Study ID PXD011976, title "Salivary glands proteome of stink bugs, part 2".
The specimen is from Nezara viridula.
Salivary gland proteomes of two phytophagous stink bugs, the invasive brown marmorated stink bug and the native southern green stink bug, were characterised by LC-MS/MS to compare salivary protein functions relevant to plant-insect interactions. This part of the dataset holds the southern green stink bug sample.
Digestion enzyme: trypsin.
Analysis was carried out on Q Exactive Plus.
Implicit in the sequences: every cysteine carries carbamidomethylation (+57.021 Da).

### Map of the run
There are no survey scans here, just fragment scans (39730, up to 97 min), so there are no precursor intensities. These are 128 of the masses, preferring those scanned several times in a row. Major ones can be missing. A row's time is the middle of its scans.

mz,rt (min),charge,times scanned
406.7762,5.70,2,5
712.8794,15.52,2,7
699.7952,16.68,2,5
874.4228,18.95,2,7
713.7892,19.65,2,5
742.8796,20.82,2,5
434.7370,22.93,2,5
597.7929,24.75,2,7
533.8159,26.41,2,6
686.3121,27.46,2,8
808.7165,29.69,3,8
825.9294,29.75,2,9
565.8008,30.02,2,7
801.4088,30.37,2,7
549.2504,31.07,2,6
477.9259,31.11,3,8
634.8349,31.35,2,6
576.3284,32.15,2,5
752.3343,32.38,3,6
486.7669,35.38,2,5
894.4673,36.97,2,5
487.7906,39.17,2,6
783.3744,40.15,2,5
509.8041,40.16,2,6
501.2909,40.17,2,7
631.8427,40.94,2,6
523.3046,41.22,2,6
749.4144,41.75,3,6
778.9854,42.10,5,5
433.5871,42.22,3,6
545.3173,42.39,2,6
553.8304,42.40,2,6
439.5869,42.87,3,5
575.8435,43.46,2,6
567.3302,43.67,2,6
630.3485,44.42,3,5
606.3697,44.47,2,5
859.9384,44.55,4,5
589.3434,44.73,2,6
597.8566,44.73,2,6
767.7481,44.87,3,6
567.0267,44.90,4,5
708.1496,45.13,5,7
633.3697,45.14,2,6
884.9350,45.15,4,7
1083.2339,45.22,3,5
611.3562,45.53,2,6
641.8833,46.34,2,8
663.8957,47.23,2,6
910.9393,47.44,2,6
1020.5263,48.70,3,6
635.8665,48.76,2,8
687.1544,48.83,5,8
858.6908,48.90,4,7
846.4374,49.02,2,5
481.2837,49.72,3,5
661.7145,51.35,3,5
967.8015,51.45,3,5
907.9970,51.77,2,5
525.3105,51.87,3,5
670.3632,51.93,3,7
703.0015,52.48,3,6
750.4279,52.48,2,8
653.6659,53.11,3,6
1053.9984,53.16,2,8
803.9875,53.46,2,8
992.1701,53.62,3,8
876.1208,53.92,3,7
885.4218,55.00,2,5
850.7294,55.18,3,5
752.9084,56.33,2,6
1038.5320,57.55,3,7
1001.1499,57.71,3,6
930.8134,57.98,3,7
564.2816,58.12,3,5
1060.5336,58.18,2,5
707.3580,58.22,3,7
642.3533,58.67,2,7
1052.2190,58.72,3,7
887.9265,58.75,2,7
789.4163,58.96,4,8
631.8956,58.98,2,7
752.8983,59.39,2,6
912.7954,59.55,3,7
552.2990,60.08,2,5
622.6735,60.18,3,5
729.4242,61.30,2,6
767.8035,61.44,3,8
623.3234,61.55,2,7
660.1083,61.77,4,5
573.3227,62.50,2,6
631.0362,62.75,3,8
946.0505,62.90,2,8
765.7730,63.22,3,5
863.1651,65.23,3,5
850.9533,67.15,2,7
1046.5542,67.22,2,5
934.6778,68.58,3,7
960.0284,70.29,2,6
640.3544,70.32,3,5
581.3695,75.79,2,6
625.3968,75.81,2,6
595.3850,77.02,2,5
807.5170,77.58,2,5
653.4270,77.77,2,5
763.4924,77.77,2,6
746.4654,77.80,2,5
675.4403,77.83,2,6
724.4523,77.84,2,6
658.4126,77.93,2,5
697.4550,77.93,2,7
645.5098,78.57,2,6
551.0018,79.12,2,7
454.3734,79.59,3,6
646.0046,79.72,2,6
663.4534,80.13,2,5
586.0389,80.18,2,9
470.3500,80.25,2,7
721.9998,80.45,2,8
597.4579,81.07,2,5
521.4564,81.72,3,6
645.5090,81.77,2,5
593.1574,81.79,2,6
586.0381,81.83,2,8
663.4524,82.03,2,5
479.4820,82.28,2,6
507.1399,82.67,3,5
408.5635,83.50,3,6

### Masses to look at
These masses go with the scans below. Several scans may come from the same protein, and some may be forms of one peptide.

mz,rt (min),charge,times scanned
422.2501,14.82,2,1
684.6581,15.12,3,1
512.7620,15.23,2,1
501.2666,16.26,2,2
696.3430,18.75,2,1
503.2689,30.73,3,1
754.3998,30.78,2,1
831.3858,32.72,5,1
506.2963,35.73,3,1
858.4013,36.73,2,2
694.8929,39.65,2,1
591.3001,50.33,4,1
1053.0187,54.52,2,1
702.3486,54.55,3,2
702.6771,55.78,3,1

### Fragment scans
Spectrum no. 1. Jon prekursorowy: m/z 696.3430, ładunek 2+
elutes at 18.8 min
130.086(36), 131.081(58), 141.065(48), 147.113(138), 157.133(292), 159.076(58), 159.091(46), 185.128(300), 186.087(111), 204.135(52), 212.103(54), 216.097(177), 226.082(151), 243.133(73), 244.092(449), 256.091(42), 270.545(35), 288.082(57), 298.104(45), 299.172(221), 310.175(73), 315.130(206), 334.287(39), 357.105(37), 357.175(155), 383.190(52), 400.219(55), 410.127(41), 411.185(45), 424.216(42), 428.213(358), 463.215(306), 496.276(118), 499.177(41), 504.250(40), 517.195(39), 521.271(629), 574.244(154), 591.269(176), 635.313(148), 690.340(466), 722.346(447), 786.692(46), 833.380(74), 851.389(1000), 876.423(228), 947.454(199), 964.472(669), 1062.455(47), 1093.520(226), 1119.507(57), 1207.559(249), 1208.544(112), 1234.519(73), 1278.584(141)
Candidate sequences:
1. IANEIESNPNYK - 0.99
Protein: LsmAD domain-containing protein (NEZAVI_LOCUS4418, A0A9P0E7Q5)
Annotated peaks: y1-NH3 (130.086) | y1 (147.113) | a2 (157.133) | b2 (185.128) | internal-AN (186.087) | internal-NP (212.103) | internal-NE-CO (216.097) | internal-NE-H2O (226.082) | internal-EI (243.133) | internal-NE (244.092) | b3 (299.172) | y2 (310.175) | internal-ANE (315.130) | internal-NEI (357.175) | a4 (400.219) | b4-NH3 (411.185) | y3 (424.216) | b4 (428.213) | y4-NH3 (504.250) | y4 (521.271) | y5 (635.313) | y6 (722.346) | y7-H2O (833.380) | y7 (851.389) | y8-NH3 (947.454) | y8 (964.472) | y9 (1093.520) | y10 (1207.559) | y11 (1278.584)

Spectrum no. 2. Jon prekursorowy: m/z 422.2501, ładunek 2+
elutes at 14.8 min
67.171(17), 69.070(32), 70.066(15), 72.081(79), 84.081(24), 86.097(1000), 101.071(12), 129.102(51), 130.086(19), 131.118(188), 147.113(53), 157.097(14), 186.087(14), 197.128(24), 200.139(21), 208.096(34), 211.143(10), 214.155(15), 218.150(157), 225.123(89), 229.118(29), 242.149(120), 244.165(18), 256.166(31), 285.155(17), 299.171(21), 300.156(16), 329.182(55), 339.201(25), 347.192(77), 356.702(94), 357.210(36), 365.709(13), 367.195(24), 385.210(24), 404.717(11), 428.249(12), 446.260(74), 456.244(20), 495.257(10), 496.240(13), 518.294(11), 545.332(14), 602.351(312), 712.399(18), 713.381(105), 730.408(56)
Candidate sequences:
1. IQGVVEAK - 0.99
Protein: Moesin/ezrin/radixin homolog 1 (NEZAVI_LOCUS10805, A0A9P0HGV9)
Annotated peaks: imm V (72.081) | imm K-NH3 (84.081) | imm L/I (86.097) | imm Q (101.071) | y1-H2O (129.102) | y1-NH3 (130.086) | y1 (147.113) | internal-GV (157.097) | internal-QG (186.087) | y2-H2O (200.139) | a2 (214.155) | y2 (218.150) | b2-NH3 (225.123) | internal-VE (229.118) | b2 (242.149) | internal-GVV (256.166) | internal-QGV (285.155) | b3 (299.171) | internal-VEA (300.156) | y3-H2O (329.182) | y3 (347.192) | y7-H2O++ (356.702) | y7++ (365.709) | internal-GVVE (385.210) | y4-H2O (428.249) | y4 (446.260) | y5 (545.332) | y6 (602.351) | y7-H2O (712.399) | y7-NH3 (713.381) | y7 (730.408)

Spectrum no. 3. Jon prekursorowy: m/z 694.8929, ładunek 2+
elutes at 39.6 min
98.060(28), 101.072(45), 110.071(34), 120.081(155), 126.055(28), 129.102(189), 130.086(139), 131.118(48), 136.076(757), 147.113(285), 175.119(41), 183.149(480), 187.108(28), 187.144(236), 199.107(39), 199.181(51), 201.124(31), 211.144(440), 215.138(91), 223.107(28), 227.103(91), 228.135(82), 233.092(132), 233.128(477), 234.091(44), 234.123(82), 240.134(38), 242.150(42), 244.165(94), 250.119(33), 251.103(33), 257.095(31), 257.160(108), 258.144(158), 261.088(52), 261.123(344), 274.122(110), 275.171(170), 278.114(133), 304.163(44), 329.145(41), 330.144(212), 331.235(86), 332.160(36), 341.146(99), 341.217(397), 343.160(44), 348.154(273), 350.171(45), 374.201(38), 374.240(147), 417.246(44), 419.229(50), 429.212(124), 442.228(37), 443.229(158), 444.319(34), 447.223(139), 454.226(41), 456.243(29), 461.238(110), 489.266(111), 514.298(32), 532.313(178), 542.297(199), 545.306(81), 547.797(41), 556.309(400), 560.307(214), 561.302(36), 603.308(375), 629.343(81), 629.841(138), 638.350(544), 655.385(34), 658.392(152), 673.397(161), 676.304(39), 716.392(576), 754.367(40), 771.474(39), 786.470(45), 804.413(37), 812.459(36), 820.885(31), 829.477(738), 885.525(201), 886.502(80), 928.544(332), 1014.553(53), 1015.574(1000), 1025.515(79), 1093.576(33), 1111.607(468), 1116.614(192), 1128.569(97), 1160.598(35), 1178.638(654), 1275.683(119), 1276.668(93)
Candidate sequences:
1. LPYSVLINDVQK - 0.99
Protein: Peptidase M14 domain-containing protein (NEZAVI_LOCUS11112, A0A9P0MRF5)
Annotated peaks: imm Q (101.072) | y1-H2O (129.102) | y1-NH3 (130.086) | imm Y (136.076) | y1 (147.113) | a2 (183.149) | internal-SV (187.108) | b2 (211.144) | internal-YS-CO (223.107) | internal-IN (228.135) | internal-YS-H2O (233.092) | internal-PY-CO (233.128) | internal-YS (251.103) | y2-H2O (257.160) | y2-NH3 (258.144) | internal-PY (261.123) | y2 (275.171) | internal-NDV (329.145) | internal-PYS-H2O (330.144) | internal-YSV-H2O (332.160) | internal-LIN (341.217) | internal-IND (343.160) | internal-PYS (348.154) | internal-YSV (350.171) | y3 (374.240) | internal-INDV (442.228) | b4-H2O (443.229) | internal-PYSV (447.223) | internal-LIND (456.243) | b4 (461.238) | y4 (489.266) | a5 (532.313) | b5-H2O (542.297) | b5 (560.307) | y5 (603.308) | y11-H2O++ (629.343) | y11-NH3++ (629.841) | y11++ (638.350) | b6-H2O (655.385) | y6 (716.392) | b7 (786.470) | y7 (829.477) | y8 (928.544) | y9 (1015.574) | y10 (1178.638) | y11 (1275.683)
Probable co-eluting peptide: YNPENLLQLER (2+, m/z 694.86): y1 (175.119) | b2 (278.114) | y2 (304.163) | y3 (417.246) | y4 (545.306) | y6 (771.474) | y8 (1014.553) | y9 (1111.607)

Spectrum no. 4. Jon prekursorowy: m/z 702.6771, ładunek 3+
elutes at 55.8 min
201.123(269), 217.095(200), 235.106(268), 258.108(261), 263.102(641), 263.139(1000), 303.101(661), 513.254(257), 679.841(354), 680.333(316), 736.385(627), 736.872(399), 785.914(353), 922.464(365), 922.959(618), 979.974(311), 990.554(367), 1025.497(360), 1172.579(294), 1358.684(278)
Candidate sequences:
1. FDGSEVLSVFHEDLN(+0.98)QLR - 0.80
Protein: Peptidase M14 domain-containing protein (NEZAVI_LOCUS11112, A0A9P0MRF5), if the peptide is right
Annotated peaks: internal-LS (201.123) | a2 (235.106) | b2 (263.102) | y8++ (513.254) | y11++ (679.841) | y12++ (736.385) | y13++ (785.914) | y16++ (922.464) | y16++ 13C (922.959) | y17++ (979.974) | y8 (1025.497) | y9 (1172.579) | y11 (1358.684)

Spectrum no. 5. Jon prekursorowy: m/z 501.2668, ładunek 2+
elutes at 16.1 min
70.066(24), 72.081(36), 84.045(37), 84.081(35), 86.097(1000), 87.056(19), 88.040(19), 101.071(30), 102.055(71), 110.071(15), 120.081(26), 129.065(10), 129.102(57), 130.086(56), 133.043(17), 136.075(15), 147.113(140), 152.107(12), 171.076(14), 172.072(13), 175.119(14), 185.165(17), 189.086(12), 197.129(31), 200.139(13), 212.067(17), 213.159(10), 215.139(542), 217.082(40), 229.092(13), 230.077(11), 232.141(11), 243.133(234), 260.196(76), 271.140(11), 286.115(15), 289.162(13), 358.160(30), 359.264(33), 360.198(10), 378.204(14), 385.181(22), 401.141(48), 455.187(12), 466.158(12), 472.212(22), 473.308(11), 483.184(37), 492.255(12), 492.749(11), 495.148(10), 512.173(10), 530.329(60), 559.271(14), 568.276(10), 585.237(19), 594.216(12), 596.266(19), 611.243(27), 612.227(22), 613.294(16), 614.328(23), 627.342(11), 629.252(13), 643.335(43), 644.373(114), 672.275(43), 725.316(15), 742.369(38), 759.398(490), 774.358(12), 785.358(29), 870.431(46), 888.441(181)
Candidate sequences: unidentified

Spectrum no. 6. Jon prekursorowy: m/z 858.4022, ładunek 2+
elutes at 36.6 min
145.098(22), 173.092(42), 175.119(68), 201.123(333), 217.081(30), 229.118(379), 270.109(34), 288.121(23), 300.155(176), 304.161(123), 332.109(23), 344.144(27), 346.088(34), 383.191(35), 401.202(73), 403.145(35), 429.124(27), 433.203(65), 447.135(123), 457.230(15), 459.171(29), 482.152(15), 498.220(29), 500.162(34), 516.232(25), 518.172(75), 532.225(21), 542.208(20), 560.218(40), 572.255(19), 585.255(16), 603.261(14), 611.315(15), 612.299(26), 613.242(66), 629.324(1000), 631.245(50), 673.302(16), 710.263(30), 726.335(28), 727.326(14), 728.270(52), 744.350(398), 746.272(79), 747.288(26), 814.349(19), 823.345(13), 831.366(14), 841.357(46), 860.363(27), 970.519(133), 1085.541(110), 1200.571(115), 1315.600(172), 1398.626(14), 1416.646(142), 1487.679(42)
Candidate sequences:
1. DLATDDDIIDPVEER - 0.99
Protein: Moesin/ezrin/radixin homolog 1 (NEZAVI_LOCUS10805, A0A9P0HGV9)
Annotated peaks: internal-AT-CO (145.098) | internal-AT (173.092) | y1 (175.119) | a2 (201.123) | internal-TD (217.081) | b2 (229.118) | internal-ATD-H2O (270.109) | internal-ATD (288.121) | b3 (300.155) | y2 (304.161) | internal-TDD (332.109) | internal-DDI (344.144) | internal-DDD (346.088) | b4-H2O (383.191) | b4 (401.202) | internal-ATDD (403.145) | y3 (433.203) | internal-TDDD (447.135) | internal-DDII (457.230) | internal-DDDI (459.171) | b5-H2O (498.220) | b5 (516.232) | y5-H2O (611.315) | y5-NH3 (612.299) | b6-H2O (613.242) | y5 (629.324) | y6-H2O (726.335) | y6-NH3 (727.326) | b7-H2O (728.270) | y6 (744.350) | b8-H2O (841.357) | y8 (970.519) | y9 (1085.541) | y10 (1200.571) | y11 (1315.600) | y12-H2O (1398.626) | y12 (1416.646) | y13 (1487.679)

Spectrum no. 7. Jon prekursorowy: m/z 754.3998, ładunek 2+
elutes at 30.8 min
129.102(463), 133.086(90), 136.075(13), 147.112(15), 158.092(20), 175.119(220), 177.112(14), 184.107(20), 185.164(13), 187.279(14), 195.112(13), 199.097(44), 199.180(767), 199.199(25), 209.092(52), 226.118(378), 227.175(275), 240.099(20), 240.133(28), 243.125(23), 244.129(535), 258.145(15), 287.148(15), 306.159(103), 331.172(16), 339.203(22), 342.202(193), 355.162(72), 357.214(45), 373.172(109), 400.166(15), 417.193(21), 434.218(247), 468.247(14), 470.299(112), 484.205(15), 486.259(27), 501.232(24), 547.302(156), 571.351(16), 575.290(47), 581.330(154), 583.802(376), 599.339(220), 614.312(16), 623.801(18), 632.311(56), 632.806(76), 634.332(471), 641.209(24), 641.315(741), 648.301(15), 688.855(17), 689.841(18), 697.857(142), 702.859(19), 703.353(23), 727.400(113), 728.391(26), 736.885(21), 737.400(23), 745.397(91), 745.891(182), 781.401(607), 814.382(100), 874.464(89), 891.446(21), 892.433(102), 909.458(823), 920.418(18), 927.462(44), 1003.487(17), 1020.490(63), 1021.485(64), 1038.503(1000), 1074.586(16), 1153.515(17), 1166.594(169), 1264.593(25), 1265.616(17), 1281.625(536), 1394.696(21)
Candidate sequences:
1. LIDKEQFSIQMR - 0.99
Protein: Peptidase M14 domain-containing protein (NEZAVI_LOCUS11112, A0A9P0MRF5)
Annotated peaks: y1-NH3 (158.092) | y1 (175.119) | a2 (199.180) | b2 (227.175) | internal-KE-H2O (240.133) | internal-DK (244.129) | internal-KE (258.145) | y2 (306.159) | b3 (342.202) | internal-DKE-H2O (355.162) | internal-IDK (357.214) | internal-DKE (373.172) | y3-NH3 (417.193) | y3 (434.218) | b4 (470.299) | internal-IDKE (486.259) | internal-DKEQ (501.232) | y4 (547.302) | y9-NH3++ (575.290) | b5-H2O (581.330) | y9++ (583.802) | b5 (599.339) | y10-H2O++ (632.311) | y10-NH3++ (632.806) | y5 (634.332) | y10++ (641.315) | y11-H2O++ (688.855) | y11++ (697.857) | b6 (727.400) | precursor-H2O++ (745.397) | precursor-NH3++ (745.891) | y6 (781.401) | b7 (874.464) | y7-H2O (891.446) | y7-NH3 (892.433) | y7 (909.458) | y8-H2O (1020.490) | y8-NH3 (1021.485) | y8 (1038.503) | b9 (1074.586) | y9 (1166.594) | y10-NH3 (1264.593) | y10 (1281.625) | y11 (1394.696)

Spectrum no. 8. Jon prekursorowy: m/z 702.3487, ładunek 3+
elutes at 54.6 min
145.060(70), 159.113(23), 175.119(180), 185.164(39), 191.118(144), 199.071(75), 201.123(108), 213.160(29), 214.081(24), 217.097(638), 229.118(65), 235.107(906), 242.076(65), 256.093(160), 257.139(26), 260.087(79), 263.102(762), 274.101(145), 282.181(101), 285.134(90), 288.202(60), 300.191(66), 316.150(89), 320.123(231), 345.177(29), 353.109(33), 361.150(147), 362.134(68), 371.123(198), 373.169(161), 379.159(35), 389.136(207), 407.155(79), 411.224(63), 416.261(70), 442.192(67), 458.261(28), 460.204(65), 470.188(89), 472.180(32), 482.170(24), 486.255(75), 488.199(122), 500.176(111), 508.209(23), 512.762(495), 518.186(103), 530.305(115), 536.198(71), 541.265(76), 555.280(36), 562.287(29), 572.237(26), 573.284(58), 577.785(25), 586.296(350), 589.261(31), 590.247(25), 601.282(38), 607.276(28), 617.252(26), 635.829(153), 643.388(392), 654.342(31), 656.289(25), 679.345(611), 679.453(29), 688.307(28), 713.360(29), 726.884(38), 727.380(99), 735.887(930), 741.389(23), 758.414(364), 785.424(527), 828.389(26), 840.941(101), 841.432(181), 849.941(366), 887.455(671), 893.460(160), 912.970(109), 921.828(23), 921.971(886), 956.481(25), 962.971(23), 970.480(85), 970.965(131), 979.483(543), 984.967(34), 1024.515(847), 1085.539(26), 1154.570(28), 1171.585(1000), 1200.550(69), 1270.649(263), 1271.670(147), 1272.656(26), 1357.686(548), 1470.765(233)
Candidate sequences:
1. FDGSEVLSVFHEDLNQLR - 0.99
Protein: Peptidase M14 domain-containing protein (NEZAVI_LOCUS11112, A0A9P0MRF5)
Annotated peaks: internal-GS (145.060) | y1 (175.119) | internal-VL-CO (185.164) | internal-LS (201.123) | internal-VL (213.160) | internal-EV (229.118) | a2 (235.107) | internal-DGS-H2O (242.076) | internal-GSE-H2O (256.093) | y4-NH3++ (257.139) | internal-DGS (260.087) | b2 (263.102) | internal-GSE (274.101) | internal-VLS-H2O (282.181) | internal-FH (285.134) | y2 (288.202) | internal-VLS (300.191) | internal-SEV (316.150) | b3 (320.123) | internal-GSEV (373.169) | a4 (379.159) | b4 (407.155) | y3 (416.261) | y8++ (512.762) | b5-H2O (518.186) | y4 (530.305) | b5 (536.198) | y9-NH3++ (577.785) | y9++ (586.296) | b6-H2O (617.252) | y10++ (635.829) | y5 (643.388) | y11++ (679.345) | y12-H2O++ (726.884) | y12-NH3++ (727.380) | y12++ (735.887) | y6-NH3 (741.389) | y6 (758.414) | y13++ (785.424) | y14-H2O++ (840.941) | y14-NH3++ (841.432) | y14++ (849.941) | y7 (887.455) | y15++ (893.460) | y16-H2O++ (912.970) | y16++ (921.971) | y17-H2O++ (970.480) | y17-NH3++ (970.965) | y17++ (979.483) | y8 (1024.515) | y9 (1171.585) | y10 (1270.649) | y11 (1357.686) | y12 (1470.765)

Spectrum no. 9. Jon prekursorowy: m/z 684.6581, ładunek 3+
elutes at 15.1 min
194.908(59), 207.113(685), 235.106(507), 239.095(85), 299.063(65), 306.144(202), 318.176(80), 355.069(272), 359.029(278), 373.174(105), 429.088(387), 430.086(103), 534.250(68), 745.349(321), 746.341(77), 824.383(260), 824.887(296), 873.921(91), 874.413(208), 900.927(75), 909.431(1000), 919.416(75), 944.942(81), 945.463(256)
Candidate sequences:
1. YAAVVRPSSSDSSPNSEGNK - 0.90
Protein: LsmAD domain-containing protein (NEZAVI_LOCUS4418, A0A9P0E7Q5)
Annotated peaks: a2 (207.113) | b2 (235.106) | b3 (306.144) | y3 (318.176) | y7++ (373.174) | y5 (534.250) | y7 (745.349) | y16++ (824.383) | y16++ 13C (824.887) | y17++ (873.921) | y18-NH3++ (900.927) | y18++ (909.431) | y9 (919.416) | y19++ (944.942)

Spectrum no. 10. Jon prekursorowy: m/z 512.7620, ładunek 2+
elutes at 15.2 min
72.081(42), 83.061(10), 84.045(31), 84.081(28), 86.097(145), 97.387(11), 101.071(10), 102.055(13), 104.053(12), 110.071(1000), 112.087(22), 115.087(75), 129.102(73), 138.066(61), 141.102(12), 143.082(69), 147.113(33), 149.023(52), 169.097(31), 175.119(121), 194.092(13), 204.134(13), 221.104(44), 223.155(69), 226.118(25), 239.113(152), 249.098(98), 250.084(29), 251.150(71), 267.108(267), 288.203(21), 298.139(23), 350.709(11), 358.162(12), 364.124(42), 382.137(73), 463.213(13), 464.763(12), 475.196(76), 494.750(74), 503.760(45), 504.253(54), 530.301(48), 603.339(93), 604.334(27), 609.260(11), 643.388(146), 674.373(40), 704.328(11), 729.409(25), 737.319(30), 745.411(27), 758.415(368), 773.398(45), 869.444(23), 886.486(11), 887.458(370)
Compared with scan 8, the neutral mass is about 1080.51 Da lighter. Shared peaks include scan 8's y1, y2, y4, y5, y6 and y7.
Candidate sequences:
1. HEDLNQLR - 0.99
Protein: Peptidase M14 domain-containing protein (NEZAVI_LOCUS11112, A0A9P0MRF5)
Annotated peaks: imm E-H2O (84.045) | imm L/I (86.097) | imm Q (101.071) | imm E (102.055) | imm H (110.071) | imm R-NH3 (112.087) | y1 (175.119) | a2 (239.113) | b2-H2O (249.098) | b2 (267.108) | y2 (288.203) | internal-EDL (358.162) | b3-H2O (364.124) | b3 (382.137) | precursor-H2O++ (503.760) | precursor-NH3++ (504.253) | y4 (530.301) | b5 (609.260) | y5 (643.388) | b6 (737.319) | y6 (758.415) | y7-H2O (869.444) | y7 (887.458)

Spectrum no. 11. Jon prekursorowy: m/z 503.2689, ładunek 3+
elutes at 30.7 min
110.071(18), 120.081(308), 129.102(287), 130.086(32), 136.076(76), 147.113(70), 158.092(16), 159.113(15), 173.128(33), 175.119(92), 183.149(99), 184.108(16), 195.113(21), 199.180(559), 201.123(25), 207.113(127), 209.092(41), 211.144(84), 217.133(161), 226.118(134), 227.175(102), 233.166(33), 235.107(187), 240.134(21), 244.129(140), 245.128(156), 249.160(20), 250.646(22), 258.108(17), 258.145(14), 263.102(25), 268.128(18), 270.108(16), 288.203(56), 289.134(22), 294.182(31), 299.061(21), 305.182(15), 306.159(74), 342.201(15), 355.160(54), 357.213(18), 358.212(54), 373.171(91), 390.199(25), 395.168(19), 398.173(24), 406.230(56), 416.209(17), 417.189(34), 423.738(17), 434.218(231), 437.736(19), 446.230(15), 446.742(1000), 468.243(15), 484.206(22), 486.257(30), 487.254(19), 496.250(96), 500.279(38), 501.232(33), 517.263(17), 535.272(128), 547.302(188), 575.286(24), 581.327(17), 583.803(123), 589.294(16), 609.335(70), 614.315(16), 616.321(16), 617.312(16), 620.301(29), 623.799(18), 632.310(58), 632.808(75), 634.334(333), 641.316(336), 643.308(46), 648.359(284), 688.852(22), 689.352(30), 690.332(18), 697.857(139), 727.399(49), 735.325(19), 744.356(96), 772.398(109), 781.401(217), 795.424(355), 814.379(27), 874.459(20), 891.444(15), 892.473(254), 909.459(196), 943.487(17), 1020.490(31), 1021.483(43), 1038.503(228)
The same neutral mass as scan 7, at another charge and at about the same time. Recurring here: that scan's y4, y5, y6, y7, y8, y9++, y10++ and y11++.
Candidate sequences:
1. LIDKEQFSIQMR - 0.99
Protein: Peptidase M14 domain-containing protein (NEZAVI_LOCUS11112, A0A9P0MRF5)
Annotated peaks: imm F (120.081) | y1-NH3 (158.092) | internal-SI-CO (173.128) | y1 (175.119) | a2 (199.180) | internal-SI (201.123) | internal-FS-CO (207.113) | b2 (227.175) | internal-FS (235.107) | internal-KE-H2O (240.134) | internal-DK (244.129) | internal-EQ (258.108) | internal-KE (258.145) | y2-NH3 (289.134) | y2 (306.159) | b3 (342.201) | internal-DKE-H2O (355.160) | internal-IDK (357.213) | internal-DKE (373.171) | y3-H2O (416.209) | y3-NH3 (417.189) | y3 (434.218) | b7++ (437.736) | y7-H2O++ (446.230) | internal-IDKE (486.257) | internal-DKEQ (501.232) | y4 (547.302) | y9-NH3++ (575.286) | b5-H2O (581.327) | y9++ (583.803) | y5-H2O (616.321) | y5-NH3 (617.312) | y10-H2O++ (632.310) | y10-NH3++ (632.808) | y5 (634.334) | y10++ (641.316) | y11-H2O++ (688.852) | y11-H2O++ 13C (689.352) | y11++ (697.857) | b6 (727.399) | y6 (781.401) | b7 (874.459) | y7-H2O (891.444) | y7 (909.459) | b8-H2O (943.487) | y8-H2O (1020.490) | y8-NH3 (1021.483) | y8 (1038.503)
Probable co-eluting peptide: IPFIETSAK (2+, m/z 503.29): y1 (147.113) | b2 (211.144) | y3 (305.182) | b3 (358.212) | y4 (406.230) | y5 (535.272) | y6 (648.359) | y7 (795.424) | y8 (892.473)

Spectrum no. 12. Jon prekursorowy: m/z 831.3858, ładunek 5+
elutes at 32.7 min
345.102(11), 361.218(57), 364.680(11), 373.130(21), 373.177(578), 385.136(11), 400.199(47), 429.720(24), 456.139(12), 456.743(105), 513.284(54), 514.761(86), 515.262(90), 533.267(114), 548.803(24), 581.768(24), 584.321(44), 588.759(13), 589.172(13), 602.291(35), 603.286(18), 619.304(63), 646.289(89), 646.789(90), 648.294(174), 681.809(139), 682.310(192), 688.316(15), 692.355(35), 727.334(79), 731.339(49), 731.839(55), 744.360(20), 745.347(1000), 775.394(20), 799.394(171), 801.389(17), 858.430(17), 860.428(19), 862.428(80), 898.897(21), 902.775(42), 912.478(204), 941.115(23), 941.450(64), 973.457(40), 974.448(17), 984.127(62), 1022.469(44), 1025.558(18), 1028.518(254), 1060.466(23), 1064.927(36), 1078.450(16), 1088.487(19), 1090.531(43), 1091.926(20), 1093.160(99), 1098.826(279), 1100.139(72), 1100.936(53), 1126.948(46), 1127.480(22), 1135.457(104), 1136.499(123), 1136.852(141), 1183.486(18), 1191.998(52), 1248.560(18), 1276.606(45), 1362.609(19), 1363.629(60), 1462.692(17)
Candidate sequences:
1. KQEEAAAALLAAATPQHHHVMENEQDENDDLPN(+0.98)GDVSR isolated at M+1 - 0.90
Protein: Moesin/ezrin/radixin homolog 1 (NEZAVI_LOCUS10805, A0A9P0HGV9)
Annotated peaks: internal-NDD (345.102) | y3 (361.218) | b7++ (364.680) | y7++ (373.177) | internal-PN(+0.98)GD (385.136) | b8++ (400.199) | y8++ (429.720) | b9++ (456.743) | b10++ (513.284) | y5-H2O (515.262) | y5 (533.267) | b11++ (548.803) | b12++ (584.321) | y6 (648.294) | y7-H2O (727.334) | y7 (745.347) | b8 (799.394) | y8 (858.430) | b25+++ (902.775) | b9 (912.478) | b26+++ (941.115) | b26+++ 13C (941.450) | y9 (973.457) | b27+++ (984.127) | b10 (1025.558) | y10 (1088.487) | b30+++ (1098.826)

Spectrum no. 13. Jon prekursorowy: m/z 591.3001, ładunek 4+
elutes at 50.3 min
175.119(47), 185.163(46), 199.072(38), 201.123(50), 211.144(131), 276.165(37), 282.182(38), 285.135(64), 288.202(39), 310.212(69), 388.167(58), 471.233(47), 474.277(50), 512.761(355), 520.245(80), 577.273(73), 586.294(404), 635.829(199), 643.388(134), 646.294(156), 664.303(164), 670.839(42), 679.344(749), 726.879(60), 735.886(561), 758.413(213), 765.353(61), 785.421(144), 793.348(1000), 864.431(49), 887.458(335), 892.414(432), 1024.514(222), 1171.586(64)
Relative to scan 8, this peptide measures about 257.15 Da heavier. Recurring here: that scan's y8, y8++, y9, y9++, y10++, y11++, y12++ and y13++. Shifted by that mass: scan 8's b2 to 520.245 (b4 here), b3 to 577.273 (b5 here), b4 to 664.303 (b6 here), b5 to 793.348 (b7 here).
Candidate sequences:
1. TRFDGSEVLSVFHEDLNQLR - 0.99
Protein: Peptidase M14 domain-containing protein (NEZAVI_LOCUS11112, A0A9P0MRF5)
Annotated peaks: y1 (175.119) | internal-LS (201.123) | internal-FH (285.135) | y2 (288.202) | internal-SVFH (471.233) | y8++ (512.761) | b4 (520.245) | b5 (577.273) | y9++ (586.294) | y10++ (635.829) | y5 (643.388) | b6-H2O (646.294) | b6 (664.303) | y11++ (679.344) | y12-H2O++ (726.879) | y12++ (735.886) | y6 (758.413) | a7 (765.353) | y13++ (785.421) | b7 (793.348) | y7 (887.458) | b8 (892.414) | y8 (1024.514) | y9 (1171.586)

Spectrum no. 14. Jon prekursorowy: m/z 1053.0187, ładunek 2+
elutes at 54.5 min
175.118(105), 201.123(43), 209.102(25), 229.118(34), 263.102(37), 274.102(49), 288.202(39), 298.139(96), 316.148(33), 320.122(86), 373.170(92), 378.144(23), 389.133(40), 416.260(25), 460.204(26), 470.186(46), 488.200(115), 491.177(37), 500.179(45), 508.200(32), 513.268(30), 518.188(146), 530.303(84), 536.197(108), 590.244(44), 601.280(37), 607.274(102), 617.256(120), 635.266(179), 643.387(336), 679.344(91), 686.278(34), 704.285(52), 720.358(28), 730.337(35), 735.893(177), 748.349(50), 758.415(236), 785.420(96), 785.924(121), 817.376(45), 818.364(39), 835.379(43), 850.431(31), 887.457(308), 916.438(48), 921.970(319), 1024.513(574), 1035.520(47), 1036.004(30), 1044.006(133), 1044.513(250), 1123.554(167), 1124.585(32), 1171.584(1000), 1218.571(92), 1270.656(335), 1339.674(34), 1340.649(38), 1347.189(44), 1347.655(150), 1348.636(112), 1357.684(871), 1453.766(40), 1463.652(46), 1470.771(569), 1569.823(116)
Same neutral mass as scan 8, at another charge and at about the same time. Shared peaks include scan 8's y9, y10, y11, y11++, y12, y12++, y13++ and y16++.
Candidate sequences:
1. FDGSEVLSVFHEDLNQLR - 0.99
Protein: Peptidase M14 domain-containing protein (NEZAVI_LOCUS11112, A0A9P0MRF5)
Annotated peaks: y1 (175.118) | internal-LS (201.123) | internal-EV (229.118) | b2 (263.102) | internal-GSE (274.102) | y2 (288.202) | internal-SEV-H2O (298.139) | internal-SEV (316.148) | b3 (320.122) | internal-GSEV (373.170) | y3 (416.260) | a5 (508.200) | b5-H2O (518.188) | y4 (530.303) | b5 (536.197) | a6 (607.274) | b6-H2O (617.256) | b6 (635.266) | y5 (643.387) | y11++ (679.344) | a7 (720.358) | b7-H2O (730.337) | y12++ (735.893) | b7 (748.349) | y6 (758.415) | y13++ (785.420) | y13++ 13C (785.924) | b8-H2O (817.376) | b8 (835.379) | y7 (887.457) | b9-H2O (916.438) | y16++ (921.970) | y8 (1024.513) | precursor-H2O++ (1044.006) | precursor-NH3++ (1044.513) | y9 (1171.584) | b11 (1218.571) | y10 (1270.656) | y11-H2O (1339.674) | y11-NH3 (1340.649) | y11 (1357.684) | y12 (1470.771) | y13 (1569.823)

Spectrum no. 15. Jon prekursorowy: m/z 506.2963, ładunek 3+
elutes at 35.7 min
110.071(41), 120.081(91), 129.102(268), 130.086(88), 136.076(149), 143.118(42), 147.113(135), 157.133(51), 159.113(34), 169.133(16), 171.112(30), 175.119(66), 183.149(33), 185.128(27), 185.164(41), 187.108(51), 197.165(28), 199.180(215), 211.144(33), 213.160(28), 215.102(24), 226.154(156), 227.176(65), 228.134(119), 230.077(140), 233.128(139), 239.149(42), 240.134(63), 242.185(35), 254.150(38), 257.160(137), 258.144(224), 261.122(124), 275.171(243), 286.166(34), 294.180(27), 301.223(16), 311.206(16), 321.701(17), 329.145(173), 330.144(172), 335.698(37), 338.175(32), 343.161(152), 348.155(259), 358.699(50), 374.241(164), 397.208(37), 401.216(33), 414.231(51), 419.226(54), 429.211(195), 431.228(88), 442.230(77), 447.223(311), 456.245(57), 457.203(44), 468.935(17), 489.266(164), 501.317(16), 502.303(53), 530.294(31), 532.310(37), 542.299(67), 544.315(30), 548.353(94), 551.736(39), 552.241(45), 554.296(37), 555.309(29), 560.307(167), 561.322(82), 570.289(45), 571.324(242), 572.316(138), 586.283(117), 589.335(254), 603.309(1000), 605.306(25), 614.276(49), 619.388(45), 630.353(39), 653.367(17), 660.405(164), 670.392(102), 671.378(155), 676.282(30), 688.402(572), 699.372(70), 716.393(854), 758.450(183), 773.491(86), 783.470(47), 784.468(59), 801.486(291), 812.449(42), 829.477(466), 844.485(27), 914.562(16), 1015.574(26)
Against scan 3, the neutral mass is about 128.10 Da heavier. The peaks in common include that scan's y1, y2, y3, y4, y5, y6, y7 and y9. Shifted by that mass: scan 3's b4 to 589.335 (b5 here), b5 to 688.402 (b6 here), b7 to 914.562 (b8 here).
Candidate sequences:
1. KLPYSVLINDVQK - 0.99
Protein: Peptidase M14 domain-containing protein (NEZAVI_LOCUS11112, A0A9P0MRF5)
Annotated peaks: y1-H2O (129.102) | y1-NH3 (130.086) | imm Y (136.076) | y1 (147.113) | internal-SV-CO (159.113) | internal-LP-CO (183.149) | internal-VL-CO (185.164) | internal-SV (187.108) | internal-LI-CO (199.180) | internal-LP (211.144) | internal-VL (213.160) | internal-DV (215.102) | internal-LI (227.176) | internal-IN (228.134) | internal-ND (230.077) | internal-PY-CO (233.128) | b2 (242.185) | y2-H2O (257.160) | y2-NH3 (258.144) | internal-PY (261.122) | y2 (275.171) | b5-H2O++ (286.166) | internal-NDV (329.145) | internal-PYS-H2O (330.144) | b6-H2O++ (335.698) | internal-IND (343.161) | internal-PYS (348.155) | y6++ (358.699) | y3 (374.241) | internal-INDV (442.230) | internal-PYSV (447.223) | internal-LIND (456.245) | internal-NDVQ (457.203) | y4 (489.266) | b4 (502.303) | internal-PYSVL (560.307) | b5-H2O (571.324) | y5-NH3 (586.283) | b5 (589.335) | y5 (603.309) | a6 (660.405) | b6-H2O (670.392) | b6-NH3 (671.378) | b6 (688.402) | y6-NH3 (699.372) | y6 (716.393) | a7 (773.491) | b7-H2O (783.470) | b7 (801.486) | y7-NH3 (812.449) | y7 (829.477) | b8 (914.562) | y9 (1015.574)

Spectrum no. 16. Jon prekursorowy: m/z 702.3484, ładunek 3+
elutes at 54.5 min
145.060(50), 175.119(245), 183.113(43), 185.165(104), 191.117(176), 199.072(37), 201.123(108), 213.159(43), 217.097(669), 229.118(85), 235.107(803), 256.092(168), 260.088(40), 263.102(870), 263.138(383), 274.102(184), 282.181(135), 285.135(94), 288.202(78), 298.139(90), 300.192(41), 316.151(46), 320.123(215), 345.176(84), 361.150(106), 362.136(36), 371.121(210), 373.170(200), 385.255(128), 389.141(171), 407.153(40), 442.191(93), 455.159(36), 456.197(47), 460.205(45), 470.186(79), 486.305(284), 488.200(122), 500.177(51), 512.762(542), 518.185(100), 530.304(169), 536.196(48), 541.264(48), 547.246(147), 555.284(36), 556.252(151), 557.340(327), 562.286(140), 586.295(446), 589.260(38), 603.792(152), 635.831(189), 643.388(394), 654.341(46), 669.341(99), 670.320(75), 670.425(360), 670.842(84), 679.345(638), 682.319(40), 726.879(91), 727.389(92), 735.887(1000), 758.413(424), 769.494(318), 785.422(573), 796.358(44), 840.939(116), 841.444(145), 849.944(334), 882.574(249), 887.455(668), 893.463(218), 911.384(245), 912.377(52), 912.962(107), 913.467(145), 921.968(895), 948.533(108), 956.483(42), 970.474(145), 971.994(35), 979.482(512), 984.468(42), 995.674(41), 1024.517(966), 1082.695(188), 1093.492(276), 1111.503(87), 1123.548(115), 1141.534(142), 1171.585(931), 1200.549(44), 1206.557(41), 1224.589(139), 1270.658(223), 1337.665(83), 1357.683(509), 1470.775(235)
The same neutral mass as scan 14, in a different charge state and at about the same time. Shared peaks include that scan's y9, y10, y11, y11++, y12, y12++, y13++ and y16++.
Candidate sequences:
1. FDGSEVLSVFHEDLNQLR - 0.99
Protein: Peptidase M14 domain-containing protein (NEZAVI_LOCUS11112, A0A9P0MRF5)
Annotated peaks: internal-GS (145.060) | y1 (175.119) | internal-LS-H2O (183.113) | internal-VL-CO (185.165) | internal-LS (201.123) | internal-VL (213.159) | internal-EV (229.118) | a2 (235.107) | internal-GSE-H2O (256.092) | internal-DGS (260.088) | b2 (263.102) | internal-GSE (274.102) | internal-VLS-H2O (282.181) | internal-FH (285.135) | y2 (288.202) | internal-SEV-H2O (298.139) | internal-VLS (300.192) | internal-SEV (316.151) | b3 (320.123) | internal-GSEV (373.170) | b4-H2O (389.141) | b4 (407.153) | y8++ (512.762) | b5-H2O (518.185) | y4 (530.304) | b5 (536.196) | y9++ (586.295) | y10++ (635.831) | y5 (643.388) | y11++ (679.345) | y12-H2O++ (726.879) | y12++ (735.887) | y6 (758.413) | y13++ (785.422) | y14-H2O++ (840.939) | y14-H2O++ 13C (841.444) | y14++ (849.944) | y7 (887.455) | y15++ (893.463) | y16-H2O++ (912.962) | y16-H2O++ 13C (913.467) | y16++ (921.968) | y17-H2O++ (970.474) | y17++ (979.482) | y8 (1024.517) | y9 (1171.585) | y10 (1270.658) | y11 (1357.683) | y12 (1470.775)

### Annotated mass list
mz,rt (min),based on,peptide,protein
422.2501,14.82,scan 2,IQGVVEAK,Moesin/ezrin/radixin homolog 1 (A0A9P0HGV9)
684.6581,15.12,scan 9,YAAVVRPSSSDSSPNSEGNK,LsmAD domain-containing protein (A0A9P0E7Q5)
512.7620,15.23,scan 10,HEDLNQLR,Peptidase M14 domain-containing protein (A0A9P0MRF5)
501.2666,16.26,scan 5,not assigned,-
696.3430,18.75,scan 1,IANEIESNPNYK,LsmAD domain-containing protein (A0A9P0E7Q5)
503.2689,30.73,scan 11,LIDKEQFSIQMR,Peptidase M14 domain-containing protein (A0A9P0MRF5)
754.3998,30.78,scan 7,LIDKEQFSIQMR,Peptidase M14 domain-containing protein (A0A9P0MRF5)
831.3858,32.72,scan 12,KQEEAAAALLAAATPQHHHVMENEQDENDDLPN(+0.98)GDVSR isolated at M+1,Moesin/ezrin/radixin homolog 1 (A0A9P0HGV9)
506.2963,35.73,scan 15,KLPYSVLINDVQK,Peptidase M14 domain-containing protein (A0A9P0MRF5)
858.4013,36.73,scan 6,DLATDDDIIDPVEER,Moesin/ezrin/radixin homolog 1 (A0A9P0HGV9)
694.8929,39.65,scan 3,LPYSVLINDVQK,Peptidase M14 domain-containing protein (A0A9P0MRF5)
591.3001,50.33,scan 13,TRFDGSEVLSVFHEDLNQLR,Peptidase M14 domain-containing protein (A0A9P0MRF5)
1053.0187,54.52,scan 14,FDGSEVLSVFHEDLNQLR,Peptidase M14 domain-containing protein (A0A9P0MRF5)
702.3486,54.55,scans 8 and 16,FDGSEVLSVFHEDLNQLR,Peptidase M14 domain-containing protein (A0A9P0MRF5)
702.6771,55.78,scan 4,FDGSEVLSVFHEDLN(+0.98)QLR (uncertain),"Peptidase M14 domain-containing protein (A0A9P0MRF5), if the peptide is right"

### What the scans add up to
- Scans 1 and 9: 2 peptides of LsmAD domain-containing protein (NEZAVI_LOCUS4418, A0A9P0E7Q5). These scans cover residues 211-222 and 236-255 of its 807 residues.
- Scans 2, 6 and 12: 3 peptides of Moesin/ezrin/radixin homolog 1 (NEZAVI_LOCUS10805, A0A9P0HGV9). These scans cover residues 426-433 and 461-513 of its 582 residues.
- Scans 3, 7, 8, 10, 11, 13, 14, 15 and 16: 6 peptides of Peptidase M14 domain-containing protein (NEZAVI_LOCUS11112, A0A9P0MRF5). These scans cover residues 20-39 and 77-101 of its 408 residues. Scan 4 may belong here too.